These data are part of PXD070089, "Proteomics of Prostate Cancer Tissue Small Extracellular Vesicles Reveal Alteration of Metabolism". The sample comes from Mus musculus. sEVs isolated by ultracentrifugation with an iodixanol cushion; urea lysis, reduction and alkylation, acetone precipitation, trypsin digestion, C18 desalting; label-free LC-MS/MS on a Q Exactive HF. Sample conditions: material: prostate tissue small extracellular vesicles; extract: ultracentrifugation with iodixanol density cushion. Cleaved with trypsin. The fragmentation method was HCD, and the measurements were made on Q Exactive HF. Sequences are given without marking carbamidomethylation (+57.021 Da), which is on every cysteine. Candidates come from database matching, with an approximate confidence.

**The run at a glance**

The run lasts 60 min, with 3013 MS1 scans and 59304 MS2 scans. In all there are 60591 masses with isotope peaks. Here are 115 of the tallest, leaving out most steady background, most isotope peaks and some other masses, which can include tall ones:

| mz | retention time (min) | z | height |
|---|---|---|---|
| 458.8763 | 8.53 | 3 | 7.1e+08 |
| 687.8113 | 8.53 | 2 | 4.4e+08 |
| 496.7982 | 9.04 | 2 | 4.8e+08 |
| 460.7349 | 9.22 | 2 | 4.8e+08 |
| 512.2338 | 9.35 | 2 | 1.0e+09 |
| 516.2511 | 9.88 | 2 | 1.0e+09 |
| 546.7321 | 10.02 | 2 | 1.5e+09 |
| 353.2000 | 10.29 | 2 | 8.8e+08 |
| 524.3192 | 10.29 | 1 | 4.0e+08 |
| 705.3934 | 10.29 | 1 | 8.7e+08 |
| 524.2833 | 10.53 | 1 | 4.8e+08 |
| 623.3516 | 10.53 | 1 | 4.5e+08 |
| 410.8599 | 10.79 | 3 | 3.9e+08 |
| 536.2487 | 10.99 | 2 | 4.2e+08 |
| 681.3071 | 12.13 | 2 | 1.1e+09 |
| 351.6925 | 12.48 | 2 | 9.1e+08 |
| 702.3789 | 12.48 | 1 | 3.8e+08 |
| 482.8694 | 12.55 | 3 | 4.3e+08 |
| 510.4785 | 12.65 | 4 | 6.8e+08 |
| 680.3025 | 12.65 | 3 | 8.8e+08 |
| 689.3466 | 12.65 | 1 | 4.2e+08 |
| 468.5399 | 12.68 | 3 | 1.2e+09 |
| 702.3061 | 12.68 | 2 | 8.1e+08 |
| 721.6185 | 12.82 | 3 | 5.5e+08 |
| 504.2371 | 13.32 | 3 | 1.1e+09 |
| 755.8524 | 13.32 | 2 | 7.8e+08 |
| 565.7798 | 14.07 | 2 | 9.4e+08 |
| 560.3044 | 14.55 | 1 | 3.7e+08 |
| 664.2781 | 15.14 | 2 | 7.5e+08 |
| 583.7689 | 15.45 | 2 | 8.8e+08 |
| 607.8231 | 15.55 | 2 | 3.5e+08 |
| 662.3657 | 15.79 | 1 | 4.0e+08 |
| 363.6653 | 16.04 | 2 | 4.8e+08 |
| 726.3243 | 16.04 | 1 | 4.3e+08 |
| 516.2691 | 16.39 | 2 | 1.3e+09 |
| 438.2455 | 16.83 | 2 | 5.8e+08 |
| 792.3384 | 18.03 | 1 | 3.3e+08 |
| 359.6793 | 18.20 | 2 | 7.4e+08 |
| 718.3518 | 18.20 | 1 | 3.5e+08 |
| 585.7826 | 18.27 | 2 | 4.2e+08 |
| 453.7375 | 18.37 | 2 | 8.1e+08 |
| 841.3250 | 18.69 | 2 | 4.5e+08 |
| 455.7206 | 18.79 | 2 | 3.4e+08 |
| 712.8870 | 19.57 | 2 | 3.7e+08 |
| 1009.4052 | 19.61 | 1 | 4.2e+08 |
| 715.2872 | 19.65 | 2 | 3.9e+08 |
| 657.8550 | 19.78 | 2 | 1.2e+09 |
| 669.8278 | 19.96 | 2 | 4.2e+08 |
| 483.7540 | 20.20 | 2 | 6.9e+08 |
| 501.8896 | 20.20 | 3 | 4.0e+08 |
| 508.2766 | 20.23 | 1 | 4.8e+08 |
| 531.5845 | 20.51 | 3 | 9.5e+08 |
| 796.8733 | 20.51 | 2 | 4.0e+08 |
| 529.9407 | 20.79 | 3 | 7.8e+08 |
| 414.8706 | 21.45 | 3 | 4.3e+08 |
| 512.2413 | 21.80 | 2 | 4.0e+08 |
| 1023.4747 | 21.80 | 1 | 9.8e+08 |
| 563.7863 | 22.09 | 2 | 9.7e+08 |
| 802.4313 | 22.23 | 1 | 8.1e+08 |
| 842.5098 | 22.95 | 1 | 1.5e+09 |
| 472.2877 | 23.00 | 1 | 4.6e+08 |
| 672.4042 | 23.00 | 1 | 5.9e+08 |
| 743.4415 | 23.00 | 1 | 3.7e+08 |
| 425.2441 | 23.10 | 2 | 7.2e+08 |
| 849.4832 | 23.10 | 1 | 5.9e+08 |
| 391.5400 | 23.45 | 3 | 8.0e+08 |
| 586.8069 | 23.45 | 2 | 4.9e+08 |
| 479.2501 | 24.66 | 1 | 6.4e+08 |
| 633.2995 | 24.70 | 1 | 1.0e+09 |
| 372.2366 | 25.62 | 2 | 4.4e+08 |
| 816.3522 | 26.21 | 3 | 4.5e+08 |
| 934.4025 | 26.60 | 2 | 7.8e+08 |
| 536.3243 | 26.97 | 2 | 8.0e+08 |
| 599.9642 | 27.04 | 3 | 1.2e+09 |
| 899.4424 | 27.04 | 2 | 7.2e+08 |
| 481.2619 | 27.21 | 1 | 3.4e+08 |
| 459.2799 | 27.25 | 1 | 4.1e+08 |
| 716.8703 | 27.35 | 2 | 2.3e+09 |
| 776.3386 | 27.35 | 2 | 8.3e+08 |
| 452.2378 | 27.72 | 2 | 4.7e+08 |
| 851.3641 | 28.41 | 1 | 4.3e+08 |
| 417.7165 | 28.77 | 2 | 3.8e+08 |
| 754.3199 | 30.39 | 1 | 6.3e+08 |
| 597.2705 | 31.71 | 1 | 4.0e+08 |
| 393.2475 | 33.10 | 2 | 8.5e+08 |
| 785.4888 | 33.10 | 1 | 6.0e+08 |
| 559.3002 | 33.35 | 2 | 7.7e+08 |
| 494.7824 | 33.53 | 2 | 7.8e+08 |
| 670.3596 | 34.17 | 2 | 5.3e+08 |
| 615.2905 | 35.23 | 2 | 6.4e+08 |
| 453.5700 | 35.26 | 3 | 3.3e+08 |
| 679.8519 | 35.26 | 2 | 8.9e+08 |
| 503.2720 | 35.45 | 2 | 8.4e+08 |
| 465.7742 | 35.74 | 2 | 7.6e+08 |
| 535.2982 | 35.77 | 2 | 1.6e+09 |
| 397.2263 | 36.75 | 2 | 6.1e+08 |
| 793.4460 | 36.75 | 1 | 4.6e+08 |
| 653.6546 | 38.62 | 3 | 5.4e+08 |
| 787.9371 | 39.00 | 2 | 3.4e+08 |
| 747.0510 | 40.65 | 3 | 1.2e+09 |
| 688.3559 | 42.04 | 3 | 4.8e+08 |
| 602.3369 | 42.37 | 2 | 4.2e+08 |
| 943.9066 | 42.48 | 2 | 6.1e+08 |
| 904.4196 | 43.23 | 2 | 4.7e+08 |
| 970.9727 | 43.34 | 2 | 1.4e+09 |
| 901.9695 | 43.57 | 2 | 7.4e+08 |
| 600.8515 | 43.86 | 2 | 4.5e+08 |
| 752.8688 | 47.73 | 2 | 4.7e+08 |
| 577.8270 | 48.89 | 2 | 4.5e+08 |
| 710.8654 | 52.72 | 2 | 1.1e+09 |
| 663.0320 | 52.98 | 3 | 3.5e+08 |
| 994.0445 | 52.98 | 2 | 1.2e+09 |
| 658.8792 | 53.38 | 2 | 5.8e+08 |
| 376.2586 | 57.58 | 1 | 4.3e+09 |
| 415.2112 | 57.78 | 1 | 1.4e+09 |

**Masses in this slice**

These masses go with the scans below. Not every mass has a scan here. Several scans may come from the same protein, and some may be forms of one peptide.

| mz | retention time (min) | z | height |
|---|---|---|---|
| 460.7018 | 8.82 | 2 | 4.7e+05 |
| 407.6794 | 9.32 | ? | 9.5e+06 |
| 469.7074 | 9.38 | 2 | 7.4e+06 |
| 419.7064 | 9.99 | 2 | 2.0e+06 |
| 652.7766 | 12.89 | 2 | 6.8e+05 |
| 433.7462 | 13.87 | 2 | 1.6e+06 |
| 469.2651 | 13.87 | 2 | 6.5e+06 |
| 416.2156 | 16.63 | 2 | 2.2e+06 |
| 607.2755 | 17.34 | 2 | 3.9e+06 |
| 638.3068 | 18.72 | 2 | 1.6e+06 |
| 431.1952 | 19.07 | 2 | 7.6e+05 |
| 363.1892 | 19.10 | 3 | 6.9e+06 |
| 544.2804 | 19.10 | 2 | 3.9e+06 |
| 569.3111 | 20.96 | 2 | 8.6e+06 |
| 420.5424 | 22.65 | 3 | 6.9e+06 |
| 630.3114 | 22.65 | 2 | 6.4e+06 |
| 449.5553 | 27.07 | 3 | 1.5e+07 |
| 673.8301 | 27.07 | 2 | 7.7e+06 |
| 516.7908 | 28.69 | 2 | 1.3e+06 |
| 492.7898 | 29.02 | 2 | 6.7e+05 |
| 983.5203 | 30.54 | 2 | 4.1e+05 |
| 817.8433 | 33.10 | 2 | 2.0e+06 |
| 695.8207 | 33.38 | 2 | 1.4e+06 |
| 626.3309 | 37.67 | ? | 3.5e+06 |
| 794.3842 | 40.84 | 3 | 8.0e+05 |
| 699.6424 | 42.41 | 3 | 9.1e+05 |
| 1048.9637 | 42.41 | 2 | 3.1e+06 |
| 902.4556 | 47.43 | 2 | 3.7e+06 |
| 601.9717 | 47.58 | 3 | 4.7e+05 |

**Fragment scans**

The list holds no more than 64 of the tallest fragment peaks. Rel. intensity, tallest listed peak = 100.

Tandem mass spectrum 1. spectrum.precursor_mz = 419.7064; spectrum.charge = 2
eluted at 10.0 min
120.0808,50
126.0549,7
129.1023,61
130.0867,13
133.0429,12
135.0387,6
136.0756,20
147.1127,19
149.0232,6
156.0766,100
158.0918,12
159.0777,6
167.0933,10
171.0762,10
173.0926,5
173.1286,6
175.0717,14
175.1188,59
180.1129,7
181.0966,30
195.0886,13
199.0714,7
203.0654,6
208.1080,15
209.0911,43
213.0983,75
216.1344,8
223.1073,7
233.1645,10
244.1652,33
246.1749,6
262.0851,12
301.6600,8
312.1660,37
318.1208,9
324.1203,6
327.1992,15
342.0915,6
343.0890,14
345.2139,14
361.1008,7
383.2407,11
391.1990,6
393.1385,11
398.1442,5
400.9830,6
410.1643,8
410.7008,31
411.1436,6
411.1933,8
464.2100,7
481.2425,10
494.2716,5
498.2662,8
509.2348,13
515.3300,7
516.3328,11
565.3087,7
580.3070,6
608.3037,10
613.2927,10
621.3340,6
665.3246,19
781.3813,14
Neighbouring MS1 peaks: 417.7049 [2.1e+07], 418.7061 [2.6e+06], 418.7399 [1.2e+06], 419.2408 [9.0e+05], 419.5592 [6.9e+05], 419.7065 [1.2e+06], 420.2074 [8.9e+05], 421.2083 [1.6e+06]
Peptide: QPDSVVGH [very high, 99%]
Source protein: Cysteine-rich secretory protein 1 (Crisp1, Q03401)
Explained peaks: y1 156.0766 | y2 213.0983 | y3 312.1660 | y5 498.2662 | y6 613.2927 | y2-18 195.0886 | b2-18 208.1080 | b2-17 209.0911 | b3-17 324.1203 | b4-18 410.1643 | b5-18 509.2348 | b6-18 608.3037 | b7-18 665.3246 | p-18^2+ 410.7008 | p-17^2+ 411.1933

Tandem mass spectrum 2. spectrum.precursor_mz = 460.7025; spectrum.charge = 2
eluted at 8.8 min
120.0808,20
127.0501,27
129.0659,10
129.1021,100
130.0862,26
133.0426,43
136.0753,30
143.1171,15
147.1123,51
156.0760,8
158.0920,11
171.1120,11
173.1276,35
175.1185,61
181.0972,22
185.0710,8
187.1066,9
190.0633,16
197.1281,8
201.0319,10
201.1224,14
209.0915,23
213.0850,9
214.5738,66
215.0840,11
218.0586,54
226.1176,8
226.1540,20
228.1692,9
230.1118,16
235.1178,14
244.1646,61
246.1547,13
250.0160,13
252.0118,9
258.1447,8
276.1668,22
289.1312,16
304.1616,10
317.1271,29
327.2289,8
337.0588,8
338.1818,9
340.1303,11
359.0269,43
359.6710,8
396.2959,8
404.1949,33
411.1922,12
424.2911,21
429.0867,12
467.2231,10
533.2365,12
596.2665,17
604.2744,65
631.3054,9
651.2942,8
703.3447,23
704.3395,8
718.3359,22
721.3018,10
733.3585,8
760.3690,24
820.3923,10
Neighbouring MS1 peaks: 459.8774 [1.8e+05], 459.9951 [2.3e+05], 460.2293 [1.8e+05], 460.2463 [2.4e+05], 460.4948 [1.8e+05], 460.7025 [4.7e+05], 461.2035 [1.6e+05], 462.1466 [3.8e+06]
Peptide: CGVAECPK [very high, 99%]
Source protein: Cysteine-rich secretory protein 1 (Crisp1, Q03401)
Explained peaks: y1 147.1123 | y2 244.1646 | y3 404.1949 | y4 533.2365 | y5 604.2744 | y6 703.3447 | y7 760.3690 | b2 218.0586 | b3 317.1271 | y1-18 129.1021 | y1-17 130.0862 | y2-18 226.1540 | a1 133.0426 | a2 190.0633 | a3 289.1312

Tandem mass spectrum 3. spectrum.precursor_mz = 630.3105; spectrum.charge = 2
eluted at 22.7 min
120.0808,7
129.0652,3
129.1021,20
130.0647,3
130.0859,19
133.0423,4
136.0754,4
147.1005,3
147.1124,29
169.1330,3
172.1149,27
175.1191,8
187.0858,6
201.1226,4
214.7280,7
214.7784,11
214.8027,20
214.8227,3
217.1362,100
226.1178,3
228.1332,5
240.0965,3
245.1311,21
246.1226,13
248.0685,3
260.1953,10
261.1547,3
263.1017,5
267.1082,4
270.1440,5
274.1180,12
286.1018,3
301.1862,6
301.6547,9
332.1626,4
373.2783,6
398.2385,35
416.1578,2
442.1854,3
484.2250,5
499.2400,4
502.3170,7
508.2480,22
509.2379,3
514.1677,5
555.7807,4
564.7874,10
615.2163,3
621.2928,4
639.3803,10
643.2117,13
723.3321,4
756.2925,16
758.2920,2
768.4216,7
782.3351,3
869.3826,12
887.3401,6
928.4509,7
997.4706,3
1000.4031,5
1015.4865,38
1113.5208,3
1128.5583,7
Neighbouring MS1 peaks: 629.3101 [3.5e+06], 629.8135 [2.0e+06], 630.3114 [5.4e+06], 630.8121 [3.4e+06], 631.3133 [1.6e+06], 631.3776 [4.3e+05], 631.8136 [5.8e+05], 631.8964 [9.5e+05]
Peptide: MLSCEHELLK [very high, 99%]
Source protein: Cysteine-rich secretory protein 1 (Crisp1, Q03401)
Explained peaks: y1 147.1124 | y2 260.1953 | y3 373.2783 | y4 502.3170 | y5 639.3803 | y6 768.4216 | y7 928.4509 | y8 1015.4865 | y8^2+ 508.2480 | y9 1128.5583 | y9^2+ 564.7874 | b2 245.1311 | b3 332.1626 | b6 758.2920 | b7 887.3401 | y1-18 129.1021 | y1-17 130.0859 | y8-18 997.4706 | y8-18^2+ 499.2400 | y9-18^2+ 555.7807 | a2 217.1362 | p-18^2+ 621.2928 | internal LS 201.1226 | internal SC 248.0685 | internal EH 267.1082 | internal SCEH 514.1677 | C(cam) immonium 133.0423

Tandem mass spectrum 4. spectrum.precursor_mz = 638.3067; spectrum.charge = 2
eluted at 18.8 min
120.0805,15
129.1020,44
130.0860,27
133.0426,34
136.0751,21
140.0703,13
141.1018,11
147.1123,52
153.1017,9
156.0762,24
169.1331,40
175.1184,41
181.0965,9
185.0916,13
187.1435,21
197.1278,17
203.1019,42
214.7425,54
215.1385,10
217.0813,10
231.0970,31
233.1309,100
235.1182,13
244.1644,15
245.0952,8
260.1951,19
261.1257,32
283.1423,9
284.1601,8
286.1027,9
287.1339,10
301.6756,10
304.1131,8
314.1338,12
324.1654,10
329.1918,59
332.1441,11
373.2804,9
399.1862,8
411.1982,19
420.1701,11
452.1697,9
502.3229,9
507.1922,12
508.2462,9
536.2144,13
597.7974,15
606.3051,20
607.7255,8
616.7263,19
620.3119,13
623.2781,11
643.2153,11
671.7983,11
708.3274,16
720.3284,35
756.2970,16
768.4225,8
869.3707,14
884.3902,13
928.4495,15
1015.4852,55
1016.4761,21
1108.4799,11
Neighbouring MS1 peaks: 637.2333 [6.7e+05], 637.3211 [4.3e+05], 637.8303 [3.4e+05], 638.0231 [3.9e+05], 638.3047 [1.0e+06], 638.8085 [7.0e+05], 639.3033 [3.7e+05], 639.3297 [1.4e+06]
Compared with scan 3, this peptide measures about 15.99 Da heavier. Recurring here: scan 3's y1, y2, y3, y4, y6, y7, y8 and y8^2+. Shifted by that mass: that scan's b2 to 261.1257.
Peptide: M(ox)LSCEHELLK [very high, 99%]
Source protein: Cysteine-rich secretory protein 1 (Crisp1, Q03401)
Explained peaks: y1 147.1123 | y2 260.1951 | y3 373.2804 | y4 502.3229 | y6 768.4225 | y7 928.4495 | y8 1015.4852 | y8^2+ 508.2462 | b2 261.1257 | b7^2+ 452.1697 | y1-18 129.1020 | y1-17 130.0860 | b2-64 197.1278 | b3-64 284.1601 | a2 233.1309 | p-64^2+ 606.3051 | C(cam) immonium 133.0426

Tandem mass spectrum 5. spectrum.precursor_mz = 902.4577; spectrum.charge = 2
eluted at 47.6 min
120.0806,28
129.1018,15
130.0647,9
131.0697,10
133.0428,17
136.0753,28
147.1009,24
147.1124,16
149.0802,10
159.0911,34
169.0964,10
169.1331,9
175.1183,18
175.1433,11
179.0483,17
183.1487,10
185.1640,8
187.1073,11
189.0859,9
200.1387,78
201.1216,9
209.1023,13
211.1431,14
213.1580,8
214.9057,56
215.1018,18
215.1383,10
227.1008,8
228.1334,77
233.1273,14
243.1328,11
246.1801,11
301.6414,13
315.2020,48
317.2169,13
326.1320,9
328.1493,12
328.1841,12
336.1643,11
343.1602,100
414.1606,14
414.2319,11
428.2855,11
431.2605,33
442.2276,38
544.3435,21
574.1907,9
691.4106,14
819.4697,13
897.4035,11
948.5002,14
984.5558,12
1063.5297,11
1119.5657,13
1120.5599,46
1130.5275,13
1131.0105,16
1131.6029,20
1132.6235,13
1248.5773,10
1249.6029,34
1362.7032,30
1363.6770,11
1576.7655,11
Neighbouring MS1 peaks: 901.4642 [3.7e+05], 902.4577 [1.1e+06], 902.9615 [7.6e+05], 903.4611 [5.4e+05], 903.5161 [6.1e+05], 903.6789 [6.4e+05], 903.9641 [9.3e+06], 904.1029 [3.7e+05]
Peptide: PSDNCVFSVELQLPAK [high, 85%]
Source protein: Amine oxidase [copper-containing] 3 (Aoc3, O70423) (or a close relative)
Explained peaks: y1 147.1124 | y3 315.2020 | y4 428.2855 | b4 414.1606 | b5 574.1907 | y1-18 129.1018 | y2-18 200.1387 | y2-17 201.1216 | F immonium 120.0806 | C(cam) immonium 133.0428

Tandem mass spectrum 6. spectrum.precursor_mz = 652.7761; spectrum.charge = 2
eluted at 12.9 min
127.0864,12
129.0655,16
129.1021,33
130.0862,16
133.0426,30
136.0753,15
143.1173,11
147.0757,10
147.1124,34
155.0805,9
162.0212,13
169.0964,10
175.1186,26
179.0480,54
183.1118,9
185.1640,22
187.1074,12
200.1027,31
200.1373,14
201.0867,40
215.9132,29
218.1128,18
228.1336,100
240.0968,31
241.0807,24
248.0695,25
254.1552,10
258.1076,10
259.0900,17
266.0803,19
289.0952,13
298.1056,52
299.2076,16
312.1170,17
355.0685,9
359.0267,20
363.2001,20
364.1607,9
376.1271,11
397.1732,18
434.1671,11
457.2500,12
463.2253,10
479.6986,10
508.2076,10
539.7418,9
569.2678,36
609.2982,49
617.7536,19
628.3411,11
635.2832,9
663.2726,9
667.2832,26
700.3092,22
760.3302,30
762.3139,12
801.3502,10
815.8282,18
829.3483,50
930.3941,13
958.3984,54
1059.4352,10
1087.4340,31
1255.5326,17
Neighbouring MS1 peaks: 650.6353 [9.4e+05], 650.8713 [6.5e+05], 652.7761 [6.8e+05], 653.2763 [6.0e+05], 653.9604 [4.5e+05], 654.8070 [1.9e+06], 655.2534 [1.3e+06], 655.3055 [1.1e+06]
Peptide: RPAEDMEEEQA [very high, 99%]
Source protein: Heterogeneous nuclear ribonucleoprotein K (Hnrnpk, P61979)
Explained peaks: y2 218.1128 | b5 569.2678 | b6 700.3092 | b7 829.3483 | b8 958.3984 | b8^2+ 479.6986 | b9 1087.4340 | y2-18 200.1027 | y2-17 201.0867 | a7 801.3502 | a8 930.3941 | a9 1059.4352

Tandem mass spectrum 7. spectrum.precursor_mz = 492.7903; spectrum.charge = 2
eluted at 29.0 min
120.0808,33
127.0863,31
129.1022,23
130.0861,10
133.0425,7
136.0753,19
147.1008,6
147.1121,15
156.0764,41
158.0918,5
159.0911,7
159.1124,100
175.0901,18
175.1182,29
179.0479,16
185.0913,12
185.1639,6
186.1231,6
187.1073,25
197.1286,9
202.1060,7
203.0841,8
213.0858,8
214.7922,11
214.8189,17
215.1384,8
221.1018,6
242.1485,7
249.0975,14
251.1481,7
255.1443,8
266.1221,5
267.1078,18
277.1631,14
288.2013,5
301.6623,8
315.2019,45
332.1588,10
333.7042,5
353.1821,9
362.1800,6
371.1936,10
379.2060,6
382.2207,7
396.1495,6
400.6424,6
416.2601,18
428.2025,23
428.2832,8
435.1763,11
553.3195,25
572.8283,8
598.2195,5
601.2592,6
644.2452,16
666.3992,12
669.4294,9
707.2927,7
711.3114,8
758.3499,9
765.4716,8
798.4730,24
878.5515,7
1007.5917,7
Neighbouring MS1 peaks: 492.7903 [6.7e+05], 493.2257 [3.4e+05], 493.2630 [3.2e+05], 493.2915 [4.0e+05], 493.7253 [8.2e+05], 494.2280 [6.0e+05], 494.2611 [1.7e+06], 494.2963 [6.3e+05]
Compared with scan 5, the neutral mass is about 819.33 Da lighter. The peaks in common include scan 5's y1, y3 and y4.
Peptide: SVELQLPAK [very high, 98%]
Source protein: Amine oxidase [copper-containing] 3 (Aoc3, O70423) (or a close relative)
Explained peaks: y1 147.1121 | y3 315.2019 | y4 428.2832 | y6 669.4294 | y7 798.4730 | b2 187.1073 | y1-18 129.1022 | y1-17 130.0861 | a2 159.1124 | internal ELQ-18 353.1821 | internal ELQ 371.1936

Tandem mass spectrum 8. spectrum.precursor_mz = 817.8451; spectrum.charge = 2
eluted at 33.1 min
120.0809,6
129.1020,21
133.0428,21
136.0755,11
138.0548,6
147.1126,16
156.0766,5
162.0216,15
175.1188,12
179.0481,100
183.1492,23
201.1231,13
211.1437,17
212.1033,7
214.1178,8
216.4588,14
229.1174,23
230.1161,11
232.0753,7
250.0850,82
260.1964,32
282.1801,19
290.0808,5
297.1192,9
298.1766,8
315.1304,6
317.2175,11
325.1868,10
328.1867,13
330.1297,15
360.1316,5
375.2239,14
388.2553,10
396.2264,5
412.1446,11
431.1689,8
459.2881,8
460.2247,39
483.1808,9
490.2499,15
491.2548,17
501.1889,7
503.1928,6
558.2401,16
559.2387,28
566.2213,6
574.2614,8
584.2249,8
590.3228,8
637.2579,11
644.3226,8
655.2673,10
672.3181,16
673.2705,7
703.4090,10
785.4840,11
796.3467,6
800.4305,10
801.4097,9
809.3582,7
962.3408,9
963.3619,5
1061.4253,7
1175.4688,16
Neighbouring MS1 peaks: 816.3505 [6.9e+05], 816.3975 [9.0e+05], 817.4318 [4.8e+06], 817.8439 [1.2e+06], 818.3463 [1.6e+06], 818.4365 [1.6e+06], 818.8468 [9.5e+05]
Peptide: EGQDATACEVNPLAC [very high, 99%]
Source protein: Amine oxidase [copper-containing] 3 (Aoc3, O70423)
Explained peaks: y1 179.0481 | y2 250.0850 | y4 460.2247 | y5 574.2614 | b3 315.1304 | b5 501.1889 | b7 673.2705 | b9 962.3408 | b10 1061.4253 | b11 1175.4688 | y2-18 232.0753 | b3-18 297.1192 | b4-18 412.1446 | b5-18 483.1808 | b6-18 584.2249 | b7-18 655.2673 | internal PLA 282.1801 | internal NPL 325.1868 | internal NPLA 396.2264 | internal CEVN 503.1928 | C(cam) immonium 133.0428

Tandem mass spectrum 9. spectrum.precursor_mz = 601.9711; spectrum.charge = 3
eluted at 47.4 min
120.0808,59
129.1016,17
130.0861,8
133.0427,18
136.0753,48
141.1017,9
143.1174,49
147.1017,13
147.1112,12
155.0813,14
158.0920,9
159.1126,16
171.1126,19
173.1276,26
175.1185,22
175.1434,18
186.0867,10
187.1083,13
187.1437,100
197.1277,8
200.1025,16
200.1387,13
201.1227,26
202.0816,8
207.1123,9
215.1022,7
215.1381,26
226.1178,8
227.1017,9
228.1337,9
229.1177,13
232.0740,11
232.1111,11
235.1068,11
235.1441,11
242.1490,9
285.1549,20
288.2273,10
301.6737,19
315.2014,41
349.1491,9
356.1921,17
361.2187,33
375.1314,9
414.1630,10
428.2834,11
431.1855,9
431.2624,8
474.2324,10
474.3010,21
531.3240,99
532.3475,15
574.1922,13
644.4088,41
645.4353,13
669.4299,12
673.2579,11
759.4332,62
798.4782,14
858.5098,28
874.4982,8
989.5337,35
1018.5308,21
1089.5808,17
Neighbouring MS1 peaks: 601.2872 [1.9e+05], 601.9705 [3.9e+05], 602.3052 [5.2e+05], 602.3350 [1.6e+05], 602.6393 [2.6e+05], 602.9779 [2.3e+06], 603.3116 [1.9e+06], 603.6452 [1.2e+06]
The same neutral mass as scan 5, at another charge and at about the same time. The peaks in common include that scan's b4, b5, y1, y3 and y4.
Peptide: PSDNCVFSVELQLPAK [very high, 99%]
Source protein: Amine oxidase [copper-containing] 3 (Aoc3, O70423) (or a close relative)
Explained peaks: y1 147.1112 | y3 315.2014 | y4 428.2834 | y6 669.4299 | y7 798.4782 | b4 414.1630 | b5 574.1922 | b6 673.2579 | y1-18 129.1016 | y1-17 130.0861 | y2-18 200.1387 | y2-17 201.1227 | F immonium 120.0808 | C(cam) immonium 133.0427

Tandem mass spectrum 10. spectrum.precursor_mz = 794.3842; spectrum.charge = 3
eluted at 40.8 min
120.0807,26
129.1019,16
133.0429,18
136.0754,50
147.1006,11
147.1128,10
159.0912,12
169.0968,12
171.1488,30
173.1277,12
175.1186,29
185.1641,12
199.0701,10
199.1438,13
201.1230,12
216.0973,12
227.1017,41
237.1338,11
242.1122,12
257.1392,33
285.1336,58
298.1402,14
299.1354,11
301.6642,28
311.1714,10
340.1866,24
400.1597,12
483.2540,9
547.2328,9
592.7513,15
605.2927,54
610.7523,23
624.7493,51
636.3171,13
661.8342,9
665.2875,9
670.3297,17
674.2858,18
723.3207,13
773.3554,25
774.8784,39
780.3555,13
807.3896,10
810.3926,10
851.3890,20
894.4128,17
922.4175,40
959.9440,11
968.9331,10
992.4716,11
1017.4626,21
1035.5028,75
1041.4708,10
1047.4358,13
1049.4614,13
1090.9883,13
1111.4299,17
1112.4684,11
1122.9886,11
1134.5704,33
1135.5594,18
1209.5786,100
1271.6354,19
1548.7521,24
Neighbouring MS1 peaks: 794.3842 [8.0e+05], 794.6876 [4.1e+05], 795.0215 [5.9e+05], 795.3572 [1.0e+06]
Peptide: LSQTATCAPEIPAFSHGGFAYR [high, 90%]
Source protein: Amine oxidase [copper-containing] 3 (Aoc3, O70423)
Explained peaks: y1 175.1186 | y6 670.3297 | y7 807.3896 | y8 894.4128 | y11 1209.5786 | y11^2+ 605.2927 | y12^2+ 661.8342 | y14 1548.7521 | y14^2+ 774.8784 | y15^2+ 810.3926 | b2 201.1230 | b3-18 311.1714 | b5-18 483.2540 | a2 173.1277 | internal APE 298.1402 | internal PEI 340.1866 | F immonium 120.0807 | C(cam) immonium 133.0429 | Y immonium 136.0754

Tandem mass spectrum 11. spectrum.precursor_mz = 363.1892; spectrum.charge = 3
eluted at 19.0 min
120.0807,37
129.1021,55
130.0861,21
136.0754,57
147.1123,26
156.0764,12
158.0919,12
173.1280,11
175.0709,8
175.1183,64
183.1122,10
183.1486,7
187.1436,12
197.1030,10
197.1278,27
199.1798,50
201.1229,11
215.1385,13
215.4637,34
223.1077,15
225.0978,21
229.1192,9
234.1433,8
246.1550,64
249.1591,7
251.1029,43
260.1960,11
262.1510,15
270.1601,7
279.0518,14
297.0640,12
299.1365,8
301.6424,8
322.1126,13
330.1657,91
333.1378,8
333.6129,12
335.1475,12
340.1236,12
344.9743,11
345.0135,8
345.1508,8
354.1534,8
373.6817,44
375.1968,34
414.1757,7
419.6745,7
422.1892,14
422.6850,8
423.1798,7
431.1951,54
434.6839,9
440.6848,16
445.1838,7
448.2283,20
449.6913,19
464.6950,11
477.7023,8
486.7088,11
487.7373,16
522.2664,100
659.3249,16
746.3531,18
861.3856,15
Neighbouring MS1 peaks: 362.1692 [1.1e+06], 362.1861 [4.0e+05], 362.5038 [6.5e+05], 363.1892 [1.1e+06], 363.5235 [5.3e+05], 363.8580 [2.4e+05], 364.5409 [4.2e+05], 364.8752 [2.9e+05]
Peptide: LIDSHFEAR [very high, 99%]
Source protein: Troponin T, fast skeletal muscle (Tnnt3, Q9QZ47)
Explained peaks: y1 175.1183 | y2 246.1550 | y3 375.1968 | y4 522.2664 | y5 659.3249 | y5^2+ 330.1657 | y6 746.3531 | y6^2+ 373.6817 | y7 861.3856 | y7^2+ 431.1951 | y8^2+ 487.7373 | y1-17 158.0919 | y7-18^2+ 422.1892 | y7-17^2+ 422.6850 | a2 199.1798 | internal SH-28 197.1030 | internal ID-28 201.1229 | internal SH 225.0978 | internal ID 229.1192 | internal DSH-18 322.1126 | internal DSH 340.1236 | internal HFE 414.1757 | F immonium 120.0807

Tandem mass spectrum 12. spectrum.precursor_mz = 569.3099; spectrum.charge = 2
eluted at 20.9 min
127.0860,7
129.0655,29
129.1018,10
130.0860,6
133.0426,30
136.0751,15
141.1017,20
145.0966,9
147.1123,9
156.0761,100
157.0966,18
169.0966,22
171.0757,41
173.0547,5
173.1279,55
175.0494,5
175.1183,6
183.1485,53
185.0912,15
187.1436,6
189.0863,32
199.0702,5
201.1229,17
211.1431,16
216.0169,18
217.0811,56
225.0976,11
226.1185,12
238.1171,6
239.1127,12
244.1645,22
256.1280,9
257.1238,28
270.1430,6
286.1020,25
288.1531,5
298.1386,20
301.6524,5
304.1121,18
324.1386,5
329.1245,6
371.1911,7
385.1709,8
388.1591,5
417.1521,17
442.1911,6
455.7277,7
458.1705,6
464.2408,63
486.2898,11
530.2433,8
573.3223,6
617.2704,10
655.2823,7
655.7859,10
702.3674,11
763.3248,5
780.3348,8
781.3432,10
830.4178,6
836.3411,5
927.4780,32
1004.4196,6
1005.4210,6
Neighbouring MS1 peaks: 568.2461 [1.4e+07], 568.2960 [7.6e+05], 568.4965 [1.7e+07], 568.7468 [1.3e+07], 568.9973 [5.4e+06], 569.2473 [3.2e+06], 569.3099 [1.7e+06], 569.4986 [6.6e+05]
Peptide: PLPQESPIEK [very high, 99%]
Source protein: Amine oxidase [copper-containing] 3 (Aoc3, O70423)
Explained peaks: y1 147.1123 | y4 486.2898 | y5 573.3223 | y6 702.3674 | y7 830.4178 | y8 927.4780 | y8^2+ 464.2408 | b2 211.1431 | y1-18 129.1018 | y1-17 130.0860 | y8-17^2+ 455.7277 | a2 183.1485 | internal PQES 442.1911

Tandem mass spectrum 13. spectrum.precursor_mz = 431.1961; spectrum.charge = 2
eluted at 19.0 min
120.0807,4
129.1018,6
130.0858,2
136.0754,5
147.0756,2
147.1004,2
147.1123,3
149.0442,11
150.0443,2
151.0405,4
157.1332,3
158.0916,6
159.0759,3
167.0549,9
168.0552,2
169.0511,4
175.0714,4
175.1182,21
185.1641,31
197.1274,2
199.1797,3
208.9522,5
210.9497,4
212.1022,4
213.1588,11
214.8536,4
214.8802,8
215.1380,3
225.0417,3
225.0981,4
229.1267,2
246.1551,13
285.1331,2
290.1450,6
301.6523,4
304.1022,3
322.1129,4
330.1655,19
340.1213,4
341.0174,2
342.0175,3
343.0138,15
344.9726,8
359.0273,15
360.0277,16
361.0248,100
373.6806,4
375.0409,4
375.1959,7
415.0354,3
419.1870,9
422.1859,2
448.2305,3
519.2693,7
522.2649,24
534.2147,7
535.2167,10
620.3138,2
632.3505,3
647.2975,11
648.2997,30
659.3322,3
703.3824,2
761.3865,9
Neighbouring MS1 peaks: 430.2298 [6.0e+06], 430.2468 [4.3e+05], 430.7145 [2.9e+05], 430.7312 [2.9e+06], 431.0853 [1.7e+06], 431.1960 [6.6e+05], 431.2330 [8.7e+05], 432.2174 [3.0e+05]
Against scan 11, the neutral mass is about 226.17 Da lighter. The two peak together, so the shorter may have broken off the longer in the ion source. The peaks in common include that scan's y1, y2, y3, y4, y5^2+ and y6^2+.
Peptide: DSHFEAR [very high, 99%]
Source protein: Troponin T, fast skeletal muscle (Tnnt3, Q9QZ47)
Explained peaks: y1 175.1182 | y2 246.1551 | y3 375.1959 | y4 522.2649 | y5^2+ 330.1655 | y6^2+ 373.6806 | b3 340.1213 | y1-17 158.0916 | y2-17 229.1267 | b3-18 322.1129 | a2 175.0714 | p-18^2+ 422.1859 | F immonium 120.0807

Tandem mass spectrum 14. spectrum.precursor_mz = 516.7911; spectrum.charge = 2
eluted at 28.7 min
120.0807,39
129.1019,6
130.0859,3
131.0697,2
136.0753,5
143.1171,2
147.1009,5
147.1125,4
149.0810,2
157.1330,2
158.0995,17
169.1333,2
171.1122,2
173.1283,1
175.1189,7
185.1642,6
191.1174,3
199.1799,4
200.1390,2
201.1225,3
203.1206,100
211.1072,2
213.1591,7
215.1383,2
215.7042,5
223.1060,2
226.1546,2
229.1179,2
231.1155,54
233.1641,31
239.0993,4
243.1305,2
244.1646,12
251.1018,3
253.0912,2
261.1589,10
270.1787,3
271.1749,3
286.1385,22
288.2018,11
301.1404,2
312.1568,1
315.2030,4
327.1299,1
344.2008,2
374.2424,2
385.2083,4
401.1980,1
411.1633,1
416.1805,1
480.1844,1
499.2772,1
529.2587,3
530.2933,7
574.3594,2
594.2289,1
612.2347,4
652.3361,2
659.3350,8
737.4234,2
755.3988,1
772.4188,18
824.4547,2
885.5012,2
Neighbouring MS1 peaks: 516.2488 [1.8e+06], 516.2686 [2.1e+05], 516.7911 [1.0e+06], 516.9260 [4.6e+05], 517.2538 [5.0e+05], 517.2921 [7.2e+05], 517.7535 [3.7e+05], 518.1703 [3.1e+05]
Peptide: FLLESQAPK [very high, 99%]
Source protein: Amine oxidase [copper-containing] 3 (Aoc3, O70423)
Explained peaks: y1 147.1125 | y2 244.1646 | y3 315.2030 | y5 530.2933 | y6 659.3350 | y7 772.4188 | y8 885.5012 | b2 261.1589 | b3 374.2424 | y1-18 129.1019 | y1-17 130.0859 | y2-18 226.1546 | y7-17 755.3988 | a2 233.1641 | F immonium 120.0807

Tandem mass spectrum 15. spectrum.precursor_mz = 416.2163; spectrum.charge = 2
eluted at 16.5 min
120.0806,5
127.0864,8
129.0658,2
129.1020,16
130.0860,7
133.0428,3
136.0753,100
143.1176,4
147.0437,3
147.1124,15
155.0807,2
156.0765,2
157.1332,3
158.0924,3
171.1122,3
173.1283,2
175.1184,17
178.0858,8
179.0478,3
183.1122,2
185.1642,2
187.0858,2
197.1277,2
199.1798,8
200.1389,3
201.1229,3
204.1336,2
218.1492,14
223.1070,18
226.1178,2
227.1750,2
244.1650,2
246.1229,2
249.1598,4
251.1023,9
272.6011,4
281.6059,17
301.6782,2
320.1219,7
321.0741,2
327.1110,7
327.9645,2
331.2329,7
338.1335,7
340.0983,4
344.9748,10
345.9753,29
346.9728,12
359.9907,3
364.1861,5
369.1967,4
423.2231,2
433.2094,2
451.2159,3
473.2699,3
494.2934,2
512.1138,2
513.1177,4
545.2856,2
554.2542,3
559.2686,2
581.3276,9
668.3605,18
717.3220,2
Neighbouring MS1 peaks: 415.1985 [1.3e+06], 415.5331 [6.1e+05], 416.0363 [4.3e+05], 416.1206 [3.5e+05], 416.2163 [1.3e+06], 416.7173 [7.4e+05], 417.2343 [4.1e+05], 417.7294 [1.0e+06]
Peptide: YSSYLAK [very high, 99%]
Source protein: Troponin T, fast skeletal muscle (Tnnt3, Q9QZ47)
Explained peaks: y1 147.1124 | y2 218.1492 | y3 331.2329 | y4 494.2934 | y5 581.3276 | y6 668.3605 | b2 251.1023 | b3 338.1335 | y1-18 129.1020 | y1-17 130.0860 | y2-18 200.1389 | y2-17 201.1229 | b3-18 320.1219 | a2 223.1070 | internal SYL 364.1861 | internal SSYL 451.2159 | Y immonium 136.0753

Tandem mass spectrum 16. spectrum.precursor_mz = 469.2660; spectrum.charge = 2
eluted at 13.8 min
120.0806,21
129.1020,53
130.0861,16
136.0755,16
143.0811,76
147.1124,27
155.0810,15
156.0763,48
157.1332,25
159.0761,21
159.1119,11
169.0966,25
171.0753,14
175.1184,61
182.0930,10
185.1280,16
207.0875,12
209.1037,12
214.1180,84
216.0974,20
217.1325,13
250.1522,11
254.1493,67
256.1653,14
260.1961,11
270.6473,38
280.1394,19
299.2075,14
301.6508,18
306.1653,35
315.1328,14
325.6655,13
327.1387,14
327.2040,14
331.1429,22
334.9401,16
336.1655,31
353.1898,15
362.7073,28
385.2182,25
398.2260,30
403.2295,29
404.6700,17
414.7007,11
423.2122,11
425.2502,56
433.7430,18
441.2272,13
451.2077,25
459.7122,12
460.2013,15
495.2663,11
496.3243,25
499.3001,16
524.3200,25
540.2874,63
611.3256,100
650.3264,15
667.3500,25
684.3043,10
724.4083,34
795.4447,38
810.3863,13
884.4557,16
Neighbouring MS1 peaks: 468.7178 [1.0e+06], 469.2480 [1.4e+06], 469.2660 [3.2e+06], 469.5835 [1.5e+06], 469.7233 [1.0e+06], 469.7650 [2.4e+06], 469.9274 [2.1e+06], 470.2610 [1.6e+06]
Peptide: AAALAHLDR [very high, 99%]
Source protein: Amine oxidase [copper-containing] 3 (Aoc3, O70423) (or a close relative)
Explained peaks: y1 175.1184 | y3 403.2295 | y4 540.2874 | y4^2+ 270.6473 | y5 611.3256 | y5^2+ 306.1653 | y6 724.4083 | y6^2+ 362.7073 | y7 795.4447 | y7^2+ 398.2260 | y8^2+ 433.7430 | b2 143.0811 | b3 214.1180 | b4 327.2040 | y3-18 385.2182 | a4 299.2075 | internal AL-28 157.1332 | internal AL 185.1280 | internal AH 209.1037 | internal AAL 256.1653

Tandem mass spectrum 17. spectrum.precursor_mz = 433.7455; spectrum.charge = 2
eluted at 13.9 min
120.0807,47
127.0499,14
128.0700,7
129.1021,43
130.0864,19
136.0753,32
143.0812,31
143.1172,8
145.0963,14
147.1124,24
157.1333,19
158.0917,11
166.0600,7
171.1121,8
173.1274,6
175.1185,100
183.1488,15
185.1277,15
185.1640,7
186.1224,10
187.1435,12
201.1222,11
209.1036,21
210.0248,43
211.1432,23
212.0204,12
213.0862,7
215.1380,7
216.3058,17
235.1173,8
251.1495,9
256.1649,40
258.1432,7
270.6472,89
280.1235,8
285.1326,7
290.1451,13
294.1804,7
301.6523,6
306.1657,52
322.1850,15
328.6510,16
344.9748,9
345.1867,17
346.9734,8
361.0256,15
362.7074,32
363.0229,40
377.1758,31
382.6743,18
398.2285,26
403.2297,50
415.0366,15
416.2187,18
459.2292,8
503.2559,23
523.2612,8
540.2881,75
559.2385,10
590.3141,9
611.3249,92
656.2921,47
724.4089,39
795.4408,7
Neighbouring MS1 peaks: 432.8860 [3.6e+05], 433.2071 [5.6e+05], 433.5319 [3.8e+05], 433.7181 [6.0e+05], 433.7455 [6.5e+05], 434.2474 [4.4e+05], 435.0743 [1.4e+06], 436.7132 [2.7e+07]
Against scan 16, the neutral mass is about 71.04 Da lighter. The two peak together, so the shorter may have broken off the longer in the ion source. The peaks in common include that scan's y4, y4^2+, y5, y5^2+, y6, y6^2+, y7 and y7^2+. Moved by the same mass: that scan's b4 to 256.1649 (b3 here).
Peptide: AALAHLDR [very high, 99%]
Source protein: Amine oxidase [copper-containing] 3 (Aoc3, O70423) (or a close relative)
Explained peaks: y1 175.1185 | y2 290.1451 | y3 403.2297 | y4 540.2881 | y4^2+ 270.6472 | y5 611.3249 | y5^2+ 306.1657 | y6 724.4089 | y6^2+ 362.7074 | y7 795.4408 | y7^2+ 398.2285 | b2 143.0812 | b3 256.1649 | y1-17 158.0917 | y4-17 523.2612 | internal AL-28 157.1333 | internal AL 185.1277 | internal AH 209.1036 | internal HL 251.1495 | internal LAH 322.1850

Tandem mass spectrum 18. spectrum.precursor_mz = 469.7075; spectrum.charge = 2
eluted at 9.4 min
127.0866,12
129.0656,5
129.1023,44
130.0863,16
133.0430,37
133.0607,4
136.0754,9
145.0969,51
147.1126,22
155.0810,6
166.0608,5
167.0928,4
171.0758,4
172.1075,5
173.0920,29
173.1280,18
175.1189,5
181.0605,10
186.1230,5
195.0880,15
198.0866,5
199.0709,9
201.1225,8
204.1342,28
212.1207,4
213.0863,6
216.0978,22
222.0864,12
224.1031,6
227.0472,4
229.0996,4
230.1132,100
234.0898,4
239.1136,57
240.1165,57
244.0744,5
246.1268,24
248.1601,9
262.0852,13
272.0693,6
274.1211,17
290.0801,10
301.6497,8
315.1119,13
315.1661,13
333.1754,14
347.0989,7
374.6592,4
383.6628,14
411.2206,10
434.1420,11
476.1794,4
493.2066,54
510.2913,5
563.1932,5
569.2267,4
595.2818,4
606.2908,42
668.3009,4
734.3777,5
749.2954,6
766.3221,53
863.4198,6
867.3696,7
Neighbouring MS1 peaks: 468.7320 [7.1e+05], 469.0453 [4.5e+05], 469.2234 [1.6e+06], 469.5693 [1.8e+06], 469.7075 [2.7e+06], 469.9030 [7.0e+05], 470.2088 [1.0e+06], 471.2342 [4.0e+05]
Peptide: ATCLCEGK [very high, 99%]
Source protein: Cysteine-rich secretory protein 1 (Crisp1, Q03401)
Explained peaks: y1 147.1126 | y2 204.1342 | y3 333.1754 | y4 493.2066 | y5 606.2908 | y6 766.3221 | y6^2+ 383.6628 | y7 867.3696 | b2 173.0920 | y1-18 129.1023 | y1-17 130.0863 | y2-18 186.1230 | y3-18 315.1661 | y4-17 476.1794 | y6-17 749.2954 | y6-18^2+ 374.6592 | b2-18 155.0810 | b3-18 315.1119 | a2 145.0969 | internal CEG 347.0989 | internal CLCE 563.1932 | C(cam) immonium 133.0430

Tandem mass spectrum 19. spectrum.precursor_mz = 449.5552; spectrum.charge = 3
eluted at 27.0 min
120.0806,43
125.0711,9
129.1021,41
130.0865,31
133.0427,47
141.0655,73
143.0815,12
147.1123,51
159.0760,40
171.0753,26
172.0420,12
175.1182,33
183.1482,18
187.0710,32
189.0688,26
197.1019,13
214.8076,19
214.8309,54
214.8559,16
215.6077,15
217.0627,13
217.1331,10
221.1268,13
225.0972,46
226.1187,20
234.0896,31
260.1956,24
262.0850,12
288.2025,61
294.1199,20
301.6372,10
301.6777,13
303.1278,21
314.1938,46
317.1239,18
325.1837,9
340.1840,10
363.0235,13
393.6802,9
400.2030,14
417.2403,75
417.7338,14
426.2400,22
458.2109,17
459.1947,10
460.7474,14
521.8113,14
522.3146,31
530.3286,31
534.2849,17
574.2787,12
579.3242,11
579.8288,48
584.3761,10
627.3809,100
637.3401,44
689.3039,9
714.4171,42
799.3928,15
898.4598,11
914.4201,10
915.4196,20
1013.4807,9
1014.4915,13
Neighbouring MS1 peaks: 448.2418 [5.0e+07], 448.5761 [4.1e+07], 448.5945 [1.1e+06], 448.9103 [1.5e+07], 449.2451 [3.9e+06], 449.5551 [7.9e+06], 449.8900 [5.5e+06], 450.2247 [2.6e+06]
Peptide: CTFSHSPIELR [very high, 99%]
Source protein: Cysteine-rich secretory protein 1 (Crisp1, Q03401) (or a close relative)
Explained peaks: y1 175.1182 | y2 288.2025 | y3 417.2403 | y4 530.3286 | y5 627.3809 | y5^2+ 314.1938 | y6 714.4171 | y7^2+ 426.2400 | b2 262.0850 | b5^2+ 317.1239 | y8-18^2+ 460.7474 | y9-18^2+ 534.2849 | a1 133.0427 | a2 234.0896 | internal PIE 340.1840 | internal FSHS 459.1947 | F immonium 120.0806

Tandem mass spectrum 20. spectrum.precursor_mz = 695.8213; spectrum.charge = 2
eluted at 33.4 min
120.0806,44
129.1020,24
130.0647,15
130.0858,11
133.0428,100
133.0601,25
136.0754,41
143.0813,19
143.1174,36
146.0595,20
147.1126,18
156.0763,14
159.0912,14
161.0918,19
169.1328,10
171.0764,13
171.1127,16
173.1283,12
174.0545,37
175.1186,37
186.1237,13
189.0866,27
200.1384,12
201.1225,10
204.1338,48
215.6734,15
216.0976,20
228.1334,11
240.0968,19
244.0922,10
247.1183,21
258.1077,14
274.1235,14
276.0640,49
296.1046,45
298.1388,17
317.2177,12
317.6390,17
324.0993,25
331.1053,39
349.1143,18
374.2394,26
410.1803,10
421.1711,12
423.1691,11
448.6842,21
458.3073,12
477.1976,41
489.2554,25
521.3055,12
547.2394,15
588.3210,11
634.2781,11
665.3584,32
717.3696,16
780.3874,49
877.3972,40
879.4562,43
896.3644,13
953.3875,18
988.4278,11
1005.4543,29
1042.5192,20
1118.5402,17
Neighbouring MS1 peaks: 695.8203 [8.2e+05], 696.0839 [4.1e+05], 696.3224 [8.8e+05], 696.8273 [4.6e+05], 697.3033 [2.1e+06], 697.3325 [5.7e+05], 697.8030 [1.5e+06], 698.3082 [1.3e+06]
Peptide: STCYVDGSFGIGK [very high, 99%]
Source protein: Amine oxidase [copper-containing] 3 (Aoc3, O70423)
Explained peaks: y1 147.1126 | y2 204.1338 | y3 317.2177 | y4 374.2394 | y5 521.3055 | y7 665.3584 | y8 780.3874 | y9 879.4562 | y10 1042.5192 | b2 189.0866 | b3 349.1143 | y1-18 129.1020 | y1-17 130.0858 | y2-18 186.1237 | b2-18 171.0764 | b3-18 331.1053 | a2 161.0918 | internal GIG 228.1334 | internal CYV 423.1691 | F immonium 120.0806 | C(cam) immonium 133.0428 | Y immonium 136.0754

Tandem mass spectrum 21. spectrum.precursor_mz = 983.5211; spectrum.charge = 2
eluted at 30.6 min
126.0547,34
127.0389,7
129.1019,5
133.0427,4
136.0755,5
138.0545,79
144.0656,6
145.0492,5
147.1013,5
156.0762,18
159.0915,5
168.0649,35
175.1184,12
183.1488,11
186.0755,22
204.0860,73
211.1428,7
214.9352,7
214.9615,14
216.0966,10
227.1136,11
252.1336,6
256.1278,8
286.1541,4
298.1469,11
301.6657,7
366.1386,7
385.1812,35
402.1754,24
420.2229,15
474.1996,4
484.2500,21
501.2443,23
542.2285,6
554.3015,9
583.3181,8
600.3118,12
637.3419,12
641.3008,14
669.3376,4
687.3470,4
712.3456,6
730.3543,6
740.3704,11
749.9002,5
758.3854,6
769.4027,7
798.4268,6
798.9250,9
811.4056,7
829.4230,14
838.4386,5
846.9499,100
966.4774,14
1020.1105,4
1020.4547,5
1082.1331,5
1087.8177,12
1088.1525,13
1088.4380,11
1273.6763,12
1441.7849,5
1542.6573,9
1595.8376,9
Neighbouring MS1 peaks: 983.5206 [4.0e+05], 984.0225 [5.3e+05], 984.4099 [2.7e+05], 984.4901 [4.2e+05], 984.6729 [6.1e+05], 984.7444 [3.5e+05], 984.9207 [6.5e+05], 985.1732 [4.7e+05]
Peptide: SSVPPGPAPPLQFHPQGPR [very high, 99%]
Source protein: Amine oxidase [copper-containing] 3 (Aoc3, O70423)
Explained peaks: y1 175.1184 | y5 554.3015 | y7 838.4386 | y8 966.4774 | y11 1273.6763 | y11^2+ 637.3419 | y13 1441.7849 | y14^2+ 749.9002 | y15 1595.8376 | y15^2+ 798.4268 | y16^2+ 846.9499 | b3-18 256.1278 | internal PPG 252.1336 | internal PPGPA 420.2229 | internal PPLQF 583.3181 | y15^2+ M+1 798.9250

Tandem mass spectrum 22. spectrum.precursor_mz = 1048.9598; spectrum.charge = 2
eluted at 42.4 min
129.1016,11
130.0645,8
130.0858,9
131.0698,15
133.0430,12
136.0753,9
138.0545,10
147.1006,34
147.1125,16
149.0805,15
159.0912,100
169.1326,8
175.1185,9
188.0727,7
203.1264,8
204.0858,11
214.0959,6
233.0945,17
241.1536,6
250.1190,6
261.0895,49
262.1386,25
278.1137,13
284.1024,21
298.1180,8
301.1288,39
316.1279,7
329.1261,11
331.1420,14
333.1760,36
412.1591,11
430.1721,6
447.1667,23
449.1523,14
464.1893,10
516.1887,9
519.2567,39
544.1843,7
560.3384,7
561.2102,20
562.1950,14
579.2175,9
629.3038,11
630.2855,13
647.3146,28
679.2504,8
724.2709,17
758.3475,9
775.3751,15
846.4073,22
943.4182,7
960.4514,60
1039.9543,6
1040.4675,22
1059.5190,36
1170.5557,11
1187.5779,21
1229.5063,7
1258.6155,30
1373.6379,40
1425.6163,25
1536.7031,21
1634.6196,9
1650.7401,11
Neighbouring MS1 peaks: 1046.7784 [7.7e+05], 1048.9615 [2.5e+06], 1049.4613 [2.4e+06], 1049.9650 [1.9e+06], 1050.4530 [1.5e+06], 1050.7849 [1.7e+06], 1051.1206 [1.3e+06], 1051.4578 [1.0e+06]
Peptide: MEWNYDAQVNAQQWADK [very high, 99%]
Source protein: Cysteine-rich secretory protein 1 (Crisp1, Q03401)
Explained peaks: y1 147.1125 | y2 262.1386 | y3 333.1760 | y4 519.2567 | y5 647.3146 | y6 775.3751 | y7 846.4073 | y8 960.4514 | y9 1059.5190 | y10 1187.5779 | y11 1258.6155 | y12 1373.6379 | y13 1536.7031 | y14 1650.7401 | b2 261.0895 | b3 447.1667 | b4 561.2102 | b5 724.2709 | y1-18 129.1016 | y1-17 130.0858 | y5-18 629.3038 | y5-17 630.2855 | y6-17 758.3475 | y8-17 943.4182 | y10-17 1170.5557 | b4-17 544.1843 | a2 233.0945 | p-18^2+ 1039.9543 | internal NY-28 250.1190 | internal NY 278.1137 | internal EW-18 298.1180 | internal WN 301.1288 | internal EW 316.1279 | internal EWN-18 412.1591 | internal EWN 430.1721 | internal WNY 464.1893 | internal WNYD 579.2175 | Y immonium 136.0753 | W immonium 159.0912

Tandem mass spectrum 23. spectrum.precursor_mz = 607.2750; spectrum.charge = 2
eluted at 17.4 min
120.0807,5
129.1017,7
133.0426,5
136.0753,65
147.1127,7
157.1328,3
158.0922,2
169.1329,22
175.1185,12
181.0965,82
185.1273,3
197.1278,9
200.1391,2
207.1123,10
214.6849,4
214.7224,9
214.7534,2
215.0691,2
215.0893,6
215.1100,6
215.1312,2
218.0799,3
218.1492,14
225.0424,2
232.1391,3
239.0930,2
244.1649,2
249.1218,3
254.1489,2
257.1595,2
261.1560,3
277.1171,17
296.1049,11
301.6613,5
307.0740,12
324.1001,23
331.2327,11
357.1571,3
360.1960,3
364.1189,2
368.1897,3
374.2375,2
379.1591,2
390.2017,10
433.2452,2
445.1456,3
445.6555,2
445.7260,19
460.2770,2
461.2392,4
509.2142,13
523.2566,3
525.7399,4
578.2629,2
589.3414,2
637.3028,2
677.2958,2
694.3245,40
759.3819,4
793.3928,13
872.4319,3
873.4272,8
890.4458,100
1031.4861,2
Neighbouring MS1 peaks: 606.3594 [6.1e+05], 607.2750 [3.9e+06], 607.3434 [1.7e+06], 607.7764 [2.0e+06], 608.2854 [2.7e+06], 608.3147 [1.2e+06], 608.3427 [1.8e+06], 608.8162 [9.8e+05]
Peptide: YCPVGNYQGR [very high, 99%]
Source protein: Cysteine-rich secretory protein 1 (Crisp1, Q03401)
Explained peaks: y1 175.1185 | y2 232.1391 | y3 360.1960 | y4 523.2566 | y5 637.3028 | y6 694.3245 | y7 793.3928 | y8 890.4458 | y8^2+ 445.7260 | y9^2+ 525.7399 | b2 324.1001 | y1-17 158.0922 | y2-17 215.1100 | y6-17 677.2958 | a2 296.1049 | internal PV-28 169.1329 | internal PV 197.1278 | internal PVG 254.1489 | internal CPV 357.1571 | internal PVGN 368.1897 | C(cam) immonium 133.0426 | Y immonium 136.0753

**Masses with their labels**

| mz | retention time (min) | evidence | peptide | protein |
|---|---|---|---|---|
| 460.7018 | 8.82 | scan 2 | CGVAECPK | Crisp1 |
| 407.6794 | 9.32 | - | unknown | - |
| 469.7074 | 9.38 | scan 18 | ATCLCEGK | Crisp1 |
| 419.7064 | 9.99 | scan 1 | QPDSVVGH | Crisp1 |
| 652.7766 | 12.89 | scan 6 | RPAEDMEEEQA | Hnrnpk |
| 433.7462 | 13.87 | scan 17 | AALAHLDR | Aoc3 (or a close relative) |
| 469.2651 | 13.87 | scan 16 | AAALAHLDR | Aoc3 (or a close relative) |
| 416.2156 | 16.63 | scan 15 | YSSYLAK | Tnnt3 |
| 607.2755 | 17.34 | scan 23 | YCPVGNYQGR | Crisp1 |
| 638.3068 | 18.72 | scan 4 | M(ox)LSCEHELLK | Crisp1 |
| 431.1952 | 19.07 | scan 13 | DSHFEAR | Tnnt3 |
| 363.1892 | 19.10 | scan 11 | LIDSHFEAR | Tnnt3 |
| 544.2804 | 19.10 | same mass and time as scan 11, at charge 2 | LIDSHFEAR | Tnnt3 |
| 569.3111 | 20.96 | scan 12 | PLPQESPIEK | Aoc3 |
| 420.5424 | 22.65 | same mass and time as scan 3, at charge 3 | MLSCEHELLK | Crisp1 |
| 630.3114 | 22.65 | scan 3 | MLSCEHELLK | Crisp1 |
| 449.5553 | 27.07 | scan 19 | CTFSHSPIELR | Crisp1 (or a close relative) |
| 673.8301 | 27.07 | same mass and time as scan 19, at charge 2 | CTFSHSPIELR | Crisp1 (or a close relative) |
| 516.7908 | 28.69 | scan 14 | FLLESQAPK | Aoc3 |
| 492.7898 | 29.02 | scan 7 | SVELQLPAK | Aoc3 (or a close relative) |
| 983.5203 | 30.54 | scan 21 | SSVPPGPAPPLQFHPQGPR | Aoc3 |
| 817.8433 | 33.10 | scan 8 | EGQDATACEVNPLAC | Aoc3 |
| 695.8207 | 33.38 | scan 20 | STCYVDGSFGIGK | Aoc3 |
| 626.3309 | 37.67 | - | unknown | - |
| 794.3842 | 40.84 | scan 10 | LSQTATCAPEIPAFSHGGFAYR | Aoc3 |
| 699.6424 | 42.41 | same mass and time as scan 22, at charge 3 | MEWNYDAQVNAQQWADK | Crisp1 |
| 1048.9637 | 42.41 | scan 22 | MEWNYDAQVNAQQWADK | Crisp1 |
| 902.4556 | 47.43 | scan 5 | PSDNCVFSVELQLPAK | Aoc3 (or a close relative) |
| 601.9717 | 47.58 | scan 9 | PSDNCVFSVELQLPAK | Aoc3 (or a close relative) |

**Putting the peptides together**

- Scans 1, 2, 3, 4, 18, 19, 22 and 23: 7 peptides of Cysteine-rich secretory protein 1 (Crisp1, Q03401). These scans cover residues 63-90, 131-138, 152-159, 170-179, 221-230 and 235-242 of its 244 residues. 1 of the peptides could also come from a close relative.
- Scans 5, 7, 8, 9, 10, 12, 14, 16, 17, 20 and 21: 10 peptides of Amine oxidase [copper-containing] 3 (Aoc3, O70423). These scans cover residues 91-115, 304-322, 381-393, 415-423, 614-623 and 727-763 of its 765 residues. 4 of the peptides could also come from a close relative.
- Scans 11, 13 and 15: 3 peptides of Troponin T, fast skeletal muscle (Tnnt3, Q9QZ47). These scans cover residues 88-96 and 168-174 of its 272 residues.